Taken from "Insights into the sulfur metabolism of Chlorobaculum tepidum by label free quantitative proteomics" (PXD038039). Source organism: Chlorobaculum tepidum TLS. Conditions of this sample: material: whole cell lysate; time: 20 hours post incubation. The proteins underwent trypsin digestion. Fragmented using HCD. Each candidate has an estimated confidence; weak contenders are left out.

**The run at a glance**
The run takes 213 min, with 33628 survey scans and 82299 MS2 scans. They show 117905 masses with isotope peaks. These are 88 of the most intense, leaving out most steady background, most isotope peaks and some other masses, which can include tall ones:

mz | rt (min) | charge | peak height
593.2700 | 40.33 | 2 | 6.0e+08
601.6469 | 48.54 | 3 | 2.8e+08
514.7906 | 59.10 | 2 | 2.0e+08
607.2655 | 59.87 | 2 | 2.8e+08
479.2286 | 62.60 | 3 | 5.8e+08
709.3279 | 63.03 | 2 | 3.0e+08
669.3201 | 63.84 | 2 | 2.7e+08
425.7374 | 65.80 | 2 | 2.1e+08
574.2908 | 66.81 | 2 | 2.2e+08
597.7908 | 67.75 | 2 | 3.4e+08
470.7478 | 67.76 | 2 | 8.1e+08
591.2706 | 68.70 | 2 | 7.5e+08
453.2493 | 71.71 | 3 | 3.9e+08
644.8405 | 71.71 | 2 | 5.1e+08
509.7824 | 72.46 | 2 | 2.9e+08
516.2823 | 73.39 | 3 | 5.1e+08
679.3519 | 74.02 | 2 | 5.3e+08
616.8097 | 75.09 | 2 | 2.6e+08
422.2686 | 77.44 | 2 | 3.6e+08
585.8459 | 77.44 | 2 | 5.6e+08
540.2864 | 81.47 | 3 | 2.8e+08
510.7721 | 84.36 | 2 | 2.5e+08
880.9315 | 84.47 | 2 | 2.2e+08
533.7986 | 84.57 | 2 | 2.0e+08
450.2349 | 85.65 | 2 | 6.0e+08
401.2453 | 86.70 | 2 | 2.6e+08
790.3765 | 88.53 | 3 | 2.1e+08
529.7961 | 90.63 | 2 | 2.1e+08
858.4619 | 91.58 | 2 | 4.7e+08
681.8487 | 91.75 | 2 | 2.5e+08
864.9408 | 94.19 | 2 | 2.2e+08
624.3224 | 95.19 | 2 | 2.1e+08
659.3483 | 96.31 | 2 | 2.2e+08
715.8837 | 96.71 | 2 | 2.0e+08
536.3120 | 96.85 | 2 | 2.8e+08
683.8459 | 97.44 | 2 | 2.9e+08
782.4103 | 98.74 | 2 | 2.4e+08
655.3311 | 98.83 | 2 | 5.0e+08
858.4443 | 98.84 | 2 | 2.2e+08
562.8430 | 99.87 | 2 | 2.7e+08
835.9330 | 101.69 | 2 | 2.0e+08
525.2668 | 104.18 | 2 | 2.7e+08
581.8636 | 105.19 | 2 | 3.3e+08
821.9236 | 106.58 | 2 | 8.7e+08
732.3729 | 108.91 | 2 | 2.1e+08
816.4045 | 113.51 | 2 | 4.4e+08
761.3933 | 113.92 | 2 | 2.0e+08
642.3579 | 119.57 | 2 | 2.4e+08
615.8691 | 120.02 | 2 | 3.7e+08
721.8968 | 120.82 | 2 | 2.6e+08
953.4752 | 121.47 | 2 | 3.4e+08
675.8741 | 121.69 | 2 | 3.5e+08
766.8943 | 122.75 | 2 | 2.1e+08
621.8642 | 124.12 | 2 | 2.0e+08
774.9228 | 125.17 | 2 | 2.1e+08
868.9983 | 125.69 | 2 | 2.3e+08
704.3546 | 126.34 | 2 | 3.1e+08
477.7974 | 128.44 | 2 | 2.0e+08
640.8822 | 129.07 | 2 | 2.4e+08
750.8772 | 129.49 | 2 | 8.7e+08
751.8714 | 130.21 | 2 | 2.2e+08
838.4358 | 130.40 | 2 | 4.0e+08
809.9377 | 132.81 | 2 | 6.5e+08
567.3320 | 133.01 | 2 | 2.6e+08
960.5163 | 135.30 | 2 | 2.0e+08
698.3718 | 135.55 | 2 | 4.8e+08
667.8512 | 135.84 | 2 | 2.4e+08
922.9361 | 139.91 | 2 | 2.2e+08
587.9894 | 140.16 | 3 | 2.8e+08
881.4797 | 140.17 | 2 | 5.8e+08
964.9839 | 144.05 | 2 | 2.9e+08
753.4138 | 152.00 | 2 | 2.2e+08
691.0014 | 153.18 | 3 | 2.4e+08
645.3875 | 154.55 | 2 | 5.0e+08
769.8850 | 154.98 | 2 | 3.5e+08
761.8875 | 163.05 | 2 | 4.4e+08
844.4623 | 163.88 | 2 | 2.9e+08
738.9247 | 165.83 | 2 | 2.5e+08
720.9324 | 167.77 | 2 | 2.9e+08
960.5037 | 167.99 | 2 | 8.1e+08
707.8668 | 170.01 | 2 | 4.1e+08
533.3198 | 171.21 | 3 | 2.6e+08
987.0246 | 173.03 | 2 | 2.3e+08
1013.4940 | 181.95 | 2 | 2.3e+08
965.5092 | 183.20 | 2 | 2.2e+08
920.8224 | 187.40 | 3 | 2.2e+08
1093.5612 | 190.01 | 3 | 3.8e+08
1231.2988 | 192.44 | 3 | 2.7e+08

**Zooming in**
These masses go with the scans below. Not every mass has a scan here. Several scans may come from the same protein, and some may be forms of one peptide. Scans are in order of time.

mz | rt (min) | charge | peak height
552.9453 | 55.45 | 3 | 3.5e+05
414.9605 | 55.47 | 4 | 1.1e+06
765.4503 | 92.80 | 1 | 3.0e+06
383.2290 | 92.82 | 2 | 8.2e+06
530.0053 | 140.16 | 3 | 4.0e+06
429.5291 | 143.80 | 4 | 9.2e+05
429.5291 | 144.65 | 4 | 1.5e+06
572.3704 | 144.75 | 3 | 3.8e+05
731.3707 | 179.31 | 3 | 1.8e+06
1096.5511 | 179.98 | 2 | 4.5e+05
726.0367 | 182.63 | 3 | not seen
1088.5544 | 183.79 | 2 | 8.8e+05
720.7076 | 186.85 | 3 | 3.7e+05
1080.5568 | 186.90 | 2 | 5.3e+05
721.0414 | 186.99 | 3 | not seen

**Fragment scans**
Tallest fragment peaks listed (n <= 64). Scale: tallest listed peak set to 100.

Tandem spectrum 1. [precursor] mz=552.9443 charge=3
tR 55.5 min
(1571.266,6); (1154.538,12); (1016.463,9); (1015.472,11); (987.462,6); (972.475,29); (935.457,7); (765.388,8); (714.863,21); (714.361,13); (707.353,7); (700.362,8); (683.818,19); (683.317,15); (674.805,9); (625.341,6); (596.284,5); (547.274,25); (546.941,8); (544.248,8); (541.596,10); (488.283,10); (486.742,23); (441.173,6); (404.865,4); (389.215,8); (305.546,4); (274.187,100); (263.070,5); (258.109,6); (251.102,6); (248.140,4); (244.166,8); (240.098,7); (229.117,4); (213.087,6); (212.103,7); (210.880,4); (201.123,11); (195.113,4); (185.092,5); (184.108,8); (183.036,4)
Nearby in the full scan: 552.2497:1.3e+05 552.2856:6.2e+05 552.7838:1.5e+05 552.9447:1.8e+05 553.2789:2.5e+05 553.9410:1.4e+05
Match: QTGAFRENQHVDVR
Estimated probability: 0.90
Other possibilities: none close
Fragment ions: 274.19 = y_2, 389.22 = y_3, 195.11 = y_3 2+, 488.28 = y_4, 625.34 = y_5, 714.36 = y_12 2+, 212.10 = b_2-H2O, 213.09 = b_2-NH3, 683.32 = b_12-H2O 2+, 546.94 = p-H2O 3+, 547.27 = p-NH3 3+, 683.82 = b_12-H2O 2+ iso1, 714.86 = y_12 2+ iso1

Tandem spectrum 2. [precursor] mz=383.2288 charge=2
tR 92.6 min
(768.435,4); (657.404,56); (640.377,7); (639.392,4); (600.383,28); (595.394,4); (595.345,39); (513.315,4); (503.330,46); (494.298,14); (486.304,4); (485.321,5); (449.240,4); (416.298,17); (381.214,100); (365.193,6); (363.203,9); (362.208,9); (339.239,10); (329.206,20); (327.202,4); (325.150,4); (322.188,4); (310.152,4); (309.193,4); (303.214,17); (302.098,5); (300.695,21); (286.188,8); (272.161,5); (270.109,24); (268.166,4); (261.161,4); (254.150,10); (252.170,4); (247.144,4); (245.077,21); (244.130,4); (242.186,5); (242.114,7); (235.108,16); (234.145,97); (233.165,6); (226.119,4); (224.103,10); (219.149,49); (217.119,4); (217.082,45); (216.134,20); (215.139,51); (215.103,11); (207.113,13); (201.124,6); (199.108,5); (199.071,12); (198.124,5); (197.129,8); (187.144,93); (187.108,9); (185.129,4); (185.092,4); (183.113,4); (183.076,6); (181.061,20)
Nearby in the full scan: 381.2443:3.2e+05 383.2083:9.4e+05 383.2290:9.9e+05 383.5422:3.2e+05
Match: GITIFSK
Estimated probability: 0.95
Other possibilities: none close
Fragment ions: 234.15 = y_2, 381.21 = y_3, 494.30 = y_4, 595.35 = y_5, 272.16 = b_3, 216.13 = y_2-H2O, 217.12 = y_2-NH3, 363.20 = y_3-H2O, 254.15 = b_3-H2O, 362.21 = TIF internal, 449.24 = TIFS internal

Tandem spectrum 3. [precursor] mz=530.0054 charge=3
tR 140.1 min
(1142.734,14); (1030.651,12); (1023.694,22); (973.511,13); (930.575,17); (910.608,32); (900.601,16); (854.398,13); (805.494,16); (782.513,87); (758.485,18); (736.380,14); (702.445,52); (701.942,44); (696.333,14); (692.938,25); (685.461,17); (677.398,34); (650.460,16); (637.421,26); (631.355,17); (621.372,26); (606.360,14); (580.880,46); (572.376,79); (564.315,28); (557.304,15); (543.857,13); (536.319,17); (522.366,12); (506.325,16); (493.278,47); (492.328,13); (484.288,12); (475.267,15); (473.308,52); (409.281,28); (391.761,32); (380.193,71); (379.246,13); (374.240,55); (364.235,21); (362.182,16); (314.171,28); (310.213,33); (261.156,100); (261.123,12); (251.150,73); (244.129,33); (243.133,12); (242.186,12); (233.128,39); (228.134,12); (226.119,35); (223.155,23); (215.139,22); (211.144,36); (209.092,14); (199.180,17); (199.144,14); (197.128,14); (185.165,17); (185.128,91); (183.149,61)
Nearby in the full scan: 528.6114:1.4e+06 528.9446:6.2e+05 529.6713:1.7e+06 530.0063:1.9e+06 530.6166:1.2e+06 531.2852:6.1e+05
Match: ALELHLKPIVVINK with an M+1 precursor
Estimated probability: 0.99
Other possibilities: none close
Fragment ions: 261.16 = y_2, 374.24 = y_3, 473.31 = y_4, 572.38 = y_5, 685.46 = y_6, 782.51 = y_7, 391.76 = y_7 2+, 910.61 = y_8, 1023.69 = y_9, 580.88 = y_10 2+, 637.42 = y_11 2+, 701.94 = y_12 2+, 758.49 = y_13 2+, 185.13 = b_2, 314.17 = b_3, 564.32 = b_5, 677.40 = b_6, 805.49 = b_7, 244.13 = y_2-NH3, 692.94 = y_12-H2O 2+, 536.32 = a_5, 183.15 = PI-CO internal, 199.14 = VV internal, 211.14 = PI internal, 215.14 = LE-CO internal, 223.16 = LH-CO internal, 228.13 = IN internal, 242.19 = LK internal, 243.13 = LE internal, 251.15 = LH internal, 310.21 = PIV internal, 362.18 = ELH-H2O internal, 364.24 = LHL internal, 379.25 = HLK internal, 380.19 = ELH internal, 409.28 = PIVV internal, 492.33 = LHLK internal, 493.28 = LELH internal, 522.37 = PIVVI internal, 702.45 = y_12 2+ iso1

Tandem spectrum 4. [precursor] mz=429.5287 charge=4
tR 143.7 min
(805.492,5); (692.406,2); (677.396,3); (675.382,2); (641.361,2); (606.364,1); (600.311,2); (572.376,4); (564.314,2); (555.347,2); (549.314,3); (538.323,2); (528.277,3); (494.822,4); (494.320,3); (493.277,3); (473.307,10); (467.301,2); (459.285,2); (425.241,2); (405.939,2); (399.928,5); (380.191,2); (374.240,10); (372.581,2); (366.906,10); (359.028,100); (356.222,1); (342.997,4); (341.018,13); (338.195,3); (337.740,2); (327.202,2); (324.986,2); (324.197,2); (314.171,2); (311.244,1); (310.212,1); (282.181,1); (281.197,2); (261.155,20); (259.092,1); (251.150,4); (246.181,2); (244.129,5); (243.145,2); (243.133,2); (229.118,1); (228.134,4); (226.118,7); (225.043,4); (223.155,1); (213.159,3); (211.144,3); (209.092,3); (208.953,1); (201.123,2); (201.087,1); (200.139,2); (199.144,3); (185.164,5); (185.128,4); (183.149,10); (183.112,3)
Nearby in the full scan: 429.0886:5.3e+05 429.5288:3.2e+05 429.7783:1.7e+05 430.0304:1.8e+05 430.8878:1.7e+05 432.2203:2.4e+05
Match: KALELHLKPIVVINK
Estimated probability: 0.99
Other possibilities: none close
Fragment ions: 261.16 = y_2, 374.24 = y_3, 473.31 = y_4, 572.38 = y_5, 200.14 = b_2, 555.35 = b_5, 692.41 = b_6, 805.49 = b_7, 467.30 = b_8 2+, 243.15 = y_2-H2O, 244.13 = y_2-NH3, 183.11 = b_2-NH3, 425.24 = b_4-NH3, 538.32 = b_5-NH3, 675.38 = b_6-NH3, 338.20 = b_6-NH3 2+, 310.21 = PIV internal, 314.17 = ALE internal, 327.20 = VIN internal, 380.19 = ELH internal, 493.28 = LELH internal

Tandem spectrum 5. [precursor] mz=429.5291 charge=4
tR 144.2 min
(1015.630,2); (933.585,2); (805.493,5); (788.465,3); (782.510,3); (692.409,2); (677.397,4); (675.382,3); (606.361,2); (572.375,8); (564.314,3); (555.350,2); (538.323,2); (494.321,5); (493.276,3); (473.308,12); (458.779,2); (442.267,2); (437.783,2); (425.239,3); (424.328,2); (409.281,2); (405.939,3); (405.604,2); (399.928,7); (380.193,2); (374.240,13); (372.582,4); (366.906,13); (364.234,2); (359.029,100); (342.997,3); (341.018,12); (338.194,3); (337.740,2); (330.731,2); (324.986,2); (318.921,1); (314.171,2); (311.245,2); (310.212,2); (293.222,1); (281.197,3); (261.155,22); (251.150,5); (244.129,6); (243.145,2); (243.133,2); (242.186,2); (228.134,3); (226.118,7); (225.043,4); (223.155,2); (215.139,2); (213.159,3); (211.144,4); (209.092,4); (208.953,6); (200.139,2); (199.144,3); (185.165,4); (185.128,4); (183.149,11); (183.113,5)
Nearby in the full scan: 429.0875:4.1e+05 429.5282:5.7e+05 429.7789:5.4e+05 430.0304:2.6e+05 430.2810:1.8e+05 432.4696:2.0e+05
Same precursor as scan 4. The peaks in common include scan 4's b_2, b_5, b_6, b_7, y_2, y_3, y_4 and y_5.
Match: KALELHLKPIVVINK
Estimated probability: 0.99
Other possibilities: none close
Fragment ions: 261.16 = y_2, 374.24 = y_3, 473.31 = y_4, 572.38 = y_5, 782.51 = y_7, 200.14 = b_2, 442.27 = b_4, 555.35 = b_5, 692.41 = b_6, 805.49 = b_7, 933.59 = b_8, 243.15 = y_2-H2O, 244.13 = y_2-NH3, 183.11 = b_2-NH3, 425.24 = b_4-NH3, 538.32 = b_5-NH3, 675.38 = b_6-NH3, 338.19 = b_6-NH3 2+, 788.47 = b_7-NH3, 310.21 = PIV internal, 314.17 = ALE internal, 364.23 = LHL internal, 380.19 = ELH internal, 409.28 = PIVV internal, 493.28 = LELH internal

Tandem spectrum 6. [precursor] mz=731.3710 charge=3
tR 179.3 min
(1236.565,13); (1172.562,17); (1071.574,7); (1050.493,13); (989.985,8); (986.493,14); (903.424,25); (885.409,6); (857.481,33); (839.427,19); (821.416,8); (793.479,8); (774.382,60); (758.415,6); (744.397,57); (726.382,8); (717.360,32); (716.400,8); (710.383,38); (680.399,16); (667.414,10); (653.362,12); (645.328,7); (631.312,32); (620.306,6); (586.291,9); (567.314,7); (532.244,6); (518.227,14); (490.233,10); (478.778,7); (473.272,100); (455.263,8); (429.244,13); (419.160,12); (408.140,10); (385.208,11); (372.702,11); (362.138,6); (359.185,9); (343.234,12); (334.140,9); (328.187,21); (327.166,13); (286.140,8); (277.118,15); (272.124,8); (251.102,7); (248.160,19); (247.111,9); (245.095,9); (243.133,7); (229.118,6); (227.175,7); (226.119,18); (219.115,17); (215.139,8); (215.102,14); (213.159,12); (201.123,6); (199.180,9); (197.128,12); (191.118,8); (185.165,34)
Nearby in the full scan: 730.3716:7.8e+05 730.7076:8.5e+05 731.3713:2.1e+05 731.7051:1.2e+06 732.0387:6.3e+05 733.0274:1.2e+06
Match: M(ox)VDGVLLLVDAFEGPM(ox)PQTK
Estimated probability: 0.99
Other possibilities: none close
Fragment ions: 248.16 = y_2, 473.27 = y_4, 620.31 = y_5, 717.36 = y_6, 359.19 = y_6 2+, 774.38 = y_7, 903.42 = y_8, 1050.49 = y_9, 1236.57 = y_11, 247.11 = b_2, 362.14 = b_3, 419.16 = b_4, 518.23 = b_5, 631.31 = b_6, 744.40 = b_7, 857.48 = b_8, 1071.57 = b_10, 455.26 = y_4-H2O, 653.36 = y_6-CH4SO, 710.38 = y_7-CH4SO, 839.43 = y_8-CH4SO, 885.41 = y_8-H2O, 986.49 = y_9-CH4SO, 1172.56 = y_11-CH4SO, 567.31 = b_6-CH4SO, 680.40 = b_7-CH4SO, 726.38 = b_7-H2O, 793.48 = b_8-CH4SO, 219.12 = a_2, 334.14 = a_3, 490.23 = a_5, 716.40 = a_7, 185.17 = VL-CO internal, 199.18 = LL-CO internal, 213.16 = VL internal, 215.10 = VD internal, 226.12 = PQ internal, 227.18 = LL internal, 245.10 = PM(ox) internal, 272.12 = VDG internal, 277.12 = FE internal, 286.14 = VDA internal, 327.17 = PQT internal, 328.19 = LVD internal, 385.21 = DGVL internal

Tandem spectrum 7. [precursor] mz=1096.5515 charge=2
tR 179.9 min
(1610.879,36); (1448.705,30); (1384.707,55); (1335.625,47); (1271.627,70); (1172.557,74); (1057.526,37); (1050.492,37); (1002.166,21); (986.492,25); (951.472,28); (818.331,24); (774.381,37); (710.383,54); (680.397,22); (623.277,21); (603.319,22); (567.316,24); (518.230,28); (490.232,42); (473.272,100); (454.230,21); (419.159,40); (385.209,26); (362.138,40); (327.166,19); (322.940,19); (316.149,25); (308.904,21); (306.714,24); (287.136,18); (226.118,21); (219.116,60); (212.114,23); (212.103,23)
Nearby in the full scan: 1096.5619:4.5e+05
The same neutral mass as scan 6, at another charge. Recurring here: scan 6's b_3, b_4, b_5, y_4, y_7 and y_9.
Match: M(ox)VDGVLLLVDAFEGPM(ox)PQTK
Estimated probability: 0.90
Other possibilities: none close
Fragment ions: 473.27 = y_4, 774.38 = y_7, 1050.49 = y_9, 1335.63 = y_12, 1448.71 = y_13, 362.14 = b_3, 419.16 = b_4, 518.23 = b_5, 710.38 = y_7-CH4SO, 986.49 = y_9-CH4SO, 1057.53 = y_10-CH4SO, 1172.56 = y_11-CH4SO, 1271.63 = y_12-CH4SO, 1384.71 = y_13-CH4SO, 1610.88 = y_15-CH4SO, 454.23 = b_5-CH4SO, 567.32 = b_6-CH4SO, 680.40 = b_7-CH4SO, 219.12 = a_2, 490.23 = a_5, 327.17 = PQT internal, 385.21 = DGVL internal

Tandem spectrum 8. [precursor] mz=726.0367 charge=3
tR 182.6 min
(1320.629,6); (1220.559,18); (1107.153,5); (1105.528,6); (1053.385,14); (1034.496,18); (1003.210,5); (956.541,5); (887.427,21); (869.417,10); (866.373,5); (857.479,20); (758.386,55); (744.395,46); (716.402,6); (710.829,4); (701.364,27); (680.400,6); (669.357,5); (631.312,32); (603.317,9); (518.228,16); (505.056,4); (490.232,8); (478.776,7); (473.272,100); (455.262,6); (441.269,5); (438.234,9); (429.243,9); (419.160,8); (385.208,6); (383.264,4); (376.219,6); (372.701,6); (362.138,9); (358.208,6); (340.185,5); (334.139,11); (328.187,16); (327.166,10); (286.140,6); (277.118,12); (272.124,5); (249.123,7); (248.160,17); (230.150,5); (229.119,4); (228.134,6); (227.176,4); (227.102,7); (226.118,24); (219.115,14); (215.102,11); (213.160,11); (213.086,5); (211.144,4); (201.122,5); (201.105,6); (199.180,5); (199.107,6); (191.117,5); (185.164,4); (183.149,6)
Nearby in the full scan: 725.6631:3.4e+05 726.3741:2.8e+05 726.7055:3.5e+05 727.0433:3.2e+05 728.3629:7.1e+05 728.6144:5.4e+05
Relative to scan 7, this peptide measures about 16.00 Da lighter. The peaks in common include scan 7's b_3, b_4, b_5 and y_4. Shifted by that mass: scan 7's y_7 to 758.39, y_9 to 1034.50.
Match: M(ox)VDGVLLLVDAFEGPMPQTK
Estimated probability: 0.99
Other possibilities: none close
Fragment ions: 248.16 = y_2, 376.22 = y_3, 473.27 = y_4, 701.36 = y_6, 758.39 = y_7, 887.43 = y_8, 1034.50 = y_9, 1105.53 = y_10, 1220.56 = y_11, 362.14 = b_3, 419.16 = b_4, 518.23 = b_5, 631.31 = b_6, 744.40 = b_7, 857.48 = b_8, 956.54 = b_9, 230.15 = y_2-H2O, 358.21 = y_3-H2O, 455.26 = y_4-H2O, 228.13 = y_4-H2O 2+, 869.42 = y_8-H2O, 680.40 = b_7-CH4SO, 219.12 = a_2, 334.14 = a_3, 490.23 = a_5, 603.32 = a_6, 716.40 = a_7, 185.16 = VL-CO internal, 199.18 = LL-CO internal, 213.16 = VL internal, 215.10 = VD internal, 226.12 = PQ internal, 227.18 = LL internal, 249.12 = FE-CO internal, 272.12 = VDG internal, 277.12 = FE internal, 286.14 = VDA internal, 327.17 = PQT internal, 328.19 = LVD internal, 383.26 = GVLL internal, 385.21 = DGVL internal, 441.27 = LLVD internal

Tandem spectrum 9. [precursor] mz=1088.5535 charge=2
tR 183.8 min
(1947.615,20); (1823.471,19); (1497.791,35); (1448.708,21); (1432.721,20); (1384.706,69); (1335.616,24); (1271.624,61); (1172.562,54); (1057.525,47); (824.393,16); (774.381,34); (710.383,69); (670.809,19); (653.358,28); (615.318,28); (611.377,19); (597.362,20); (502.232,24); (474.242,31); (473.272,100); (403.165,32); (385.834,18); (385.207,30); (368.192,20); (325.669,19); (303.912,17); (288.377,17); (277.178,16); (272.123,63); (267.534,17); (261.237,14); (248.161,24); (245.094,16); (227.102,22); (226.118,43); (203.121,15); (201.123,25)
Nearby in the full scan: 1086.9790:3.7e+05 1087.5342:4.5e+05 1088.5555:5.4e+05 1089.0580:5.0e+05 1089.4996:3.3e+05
Compared with scan 7, this peptide measures about 16.00 Da lighter. Recurring here: scan 7's y_4, y_7, y_12 and y_13. Moved by the same mass: that scan's b_4 to 403.17, b_5 to 502.23.
Match: MVDGVLLLVDAFEGPM(ox)PQTK
Estimated probability: 0.90
Other possibilities: none close
Fragment ions: 248.16 = y_2, 473.27 = y_4, 774.38 = y_7, 1335.62 = y_12, 1448.71 = y_13, 403.17 = b_4, 502.23 = b_5, 615.32 = b_6, 653.36 = y_6-CH4SO, 710.38 = y_7-CH4SO, 1057.53 = y_10-CH4SO, 1172.56 = y_11-CH4SO, 1271.62 = y_12-CH4SO, 1497.79 = y_14-CH4SO, 1384.71 = b_13-H2O, 203.12 = a_2, 474.24 = a_5, 272.12 = VDG internal, 385.21 = DGVL internal

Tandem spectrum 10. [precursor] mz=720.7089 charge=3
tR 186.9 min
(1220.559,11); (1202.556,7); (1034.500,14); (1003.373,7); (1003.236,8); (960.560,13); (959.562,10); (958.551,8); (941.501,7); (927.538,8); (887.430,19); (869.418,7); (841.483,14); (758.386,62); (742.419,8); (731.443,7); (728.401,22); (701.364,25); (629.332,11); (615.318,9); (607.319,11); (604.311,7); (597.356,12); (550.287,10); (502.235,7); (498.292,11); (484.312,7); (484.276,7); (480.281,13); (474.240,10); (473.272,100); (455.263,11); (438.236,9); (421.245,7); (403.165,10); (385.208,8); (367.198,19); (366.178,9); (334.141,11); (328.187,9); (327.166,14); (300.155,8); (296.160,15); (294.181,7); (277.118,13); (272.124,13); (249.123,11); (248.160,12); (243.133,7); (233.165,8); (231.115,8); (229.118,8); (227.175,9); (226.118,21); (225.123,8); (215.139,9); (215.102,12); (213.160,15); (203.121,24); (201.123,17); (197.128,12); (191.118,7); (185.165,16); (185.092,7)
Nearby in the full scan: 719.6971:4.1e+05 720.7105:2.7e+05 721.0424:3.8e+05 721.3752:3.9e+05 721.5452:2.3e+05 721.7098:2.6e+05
Relative to scan 8, the neutral mass is about 15.98 Da lighter. Recurring here: scan 8's y_2, y_4, y_6, y_7, y_8, y_9 and y_11. Moved by the same mass: scan 8's b_5 to 502.24, b_6 to 615.32, b_7 to 728.40, b_8 to 841.48.
Match: MVDGVLLLVDAFEGPMPQTK
Estimated probability: 0.99
Other possibilities: none close
Fragment ions: 248.16 = y_2, 473.27 = y_4, 604.31 = y_5, 701.36 = y_6, 758.39 = y_7, 887.43 = y_8, 1034.50 = y_9, 1220.56 = y_11, 231.12 = b_2, 403.17 = b_4, 502.24 = b_5, 615.32 = b_6, 728.40 = b_7, 841.48 = b_8, 455.26 = y_4-H2O, 869.42 = y_8-H2O, 1202.56 = y_11-H2O, 203.12 = a_2, 474.24 = a_5, 185.17 = VL-CO internal, 213.16 = VL internal, 215.10 = VD internal, 226.12 = PQ internal, 227.18 = LL internal, 249.12 = FE-CO internal, 272.12 = VDG internal, 277.12 = FE internal, 327.17 = PQT internal, 328.19 = LVD internal, 334.14 = DAF internal, 385.21 = DGVL internal

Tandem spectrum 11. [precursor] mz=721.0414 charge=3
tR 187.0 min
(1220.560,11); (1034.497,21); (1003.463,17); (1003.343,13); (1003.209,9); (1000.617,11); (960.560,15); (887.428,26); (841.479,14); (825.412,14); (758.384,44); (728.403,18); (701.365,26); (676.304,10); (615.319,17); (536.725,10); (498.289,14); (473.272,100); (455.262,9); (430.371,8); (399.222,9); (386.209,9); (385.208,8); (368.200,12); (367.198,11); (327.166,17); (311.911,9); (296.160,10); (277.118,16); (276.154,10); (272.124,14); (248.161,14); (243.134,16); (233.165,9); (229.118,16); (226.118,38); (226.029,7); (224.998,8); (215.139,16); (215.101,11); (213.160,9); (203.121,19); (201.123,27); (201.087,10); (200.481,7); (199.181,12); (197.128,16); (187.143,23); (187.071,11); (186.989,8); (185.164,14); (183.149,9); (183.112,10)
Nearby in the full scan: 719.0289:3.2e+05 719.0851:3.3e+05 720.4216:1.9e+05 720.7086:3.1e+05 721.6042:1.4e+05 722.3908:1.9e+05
Match: MVDGVLLLVDAFEGPMPQTK with an M+1 precursor
Estimated probability: 0.99
Other possibilities: none close
Fragment ions: 248.16 = y_2, 473.27 = y_4, 701.37 = y_6, 758.38 = y_7, 887.43 = y_8, 1034.50 = y_9, 1220.56 = y_11, 615.32 = b_6, 728.40 = b_7, 841.48 = b_8, 455.26 = y_4-H2O, 203.12 = a_2, 272.12 = VDG internal, 327.17 = PQT internal, 385.21 = DGVL internal, 399.22 = LVDA internal

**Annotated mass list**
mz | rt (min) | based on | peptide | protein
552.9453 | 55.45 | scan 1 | QTGAFRENQHVDVR | typA
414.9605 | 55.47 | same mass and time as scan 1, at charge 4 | QTGAFRENQHVDVR | typA
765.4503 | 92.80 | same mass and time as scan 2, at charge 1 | GITIFSK | typA
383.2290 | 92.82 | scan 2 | GITIFSK | typA
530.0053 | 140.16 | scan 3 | ALELHLKPIVVINK with an M+1 precursor | typA
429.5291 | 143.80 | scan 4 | KALELHLKPIVVINK | typA
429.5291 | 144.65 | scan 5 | KALELHLKPIVVINK | typA
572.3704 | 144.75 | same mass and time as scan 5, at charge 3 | KALELHLKPIVVINK | typA
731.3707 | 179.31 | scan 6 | M(ox)VDGVLLLVDAFEGPM(ox)PQTK | typA
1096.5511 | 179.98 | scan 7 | M(ox)VDGVLLLVDAFEGPM(ox)PQTK | typA
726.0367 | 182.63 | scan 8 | M(ox)VDGVLLLVDAFEGPMPQTK | typA
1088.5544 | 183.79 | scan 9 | MVDGVLLLVDAFEGPM(ox)PQTK | typA
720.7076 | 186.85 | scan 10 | MVDGVLLLVDAFEGPMPQTK | typA
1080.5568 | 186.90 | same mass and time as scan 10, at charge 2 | MVDGVLLLVDAFEGPMPQTK | typA
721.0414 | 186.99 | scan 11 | MVDGVLLLVDAFEGPMPQTK with an M+1 precursor | typA

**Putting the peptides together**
- Scans 1, 2, 3, 4, 5, 6, 7, 8, 9, 10 and 11: 5 peptides of Large ribosomal subunit assembly factor BipA (typA, Q8KCJ5). These scans cover residues 30-43, 55-61, 93-112 and 117-131 of its 609 residues.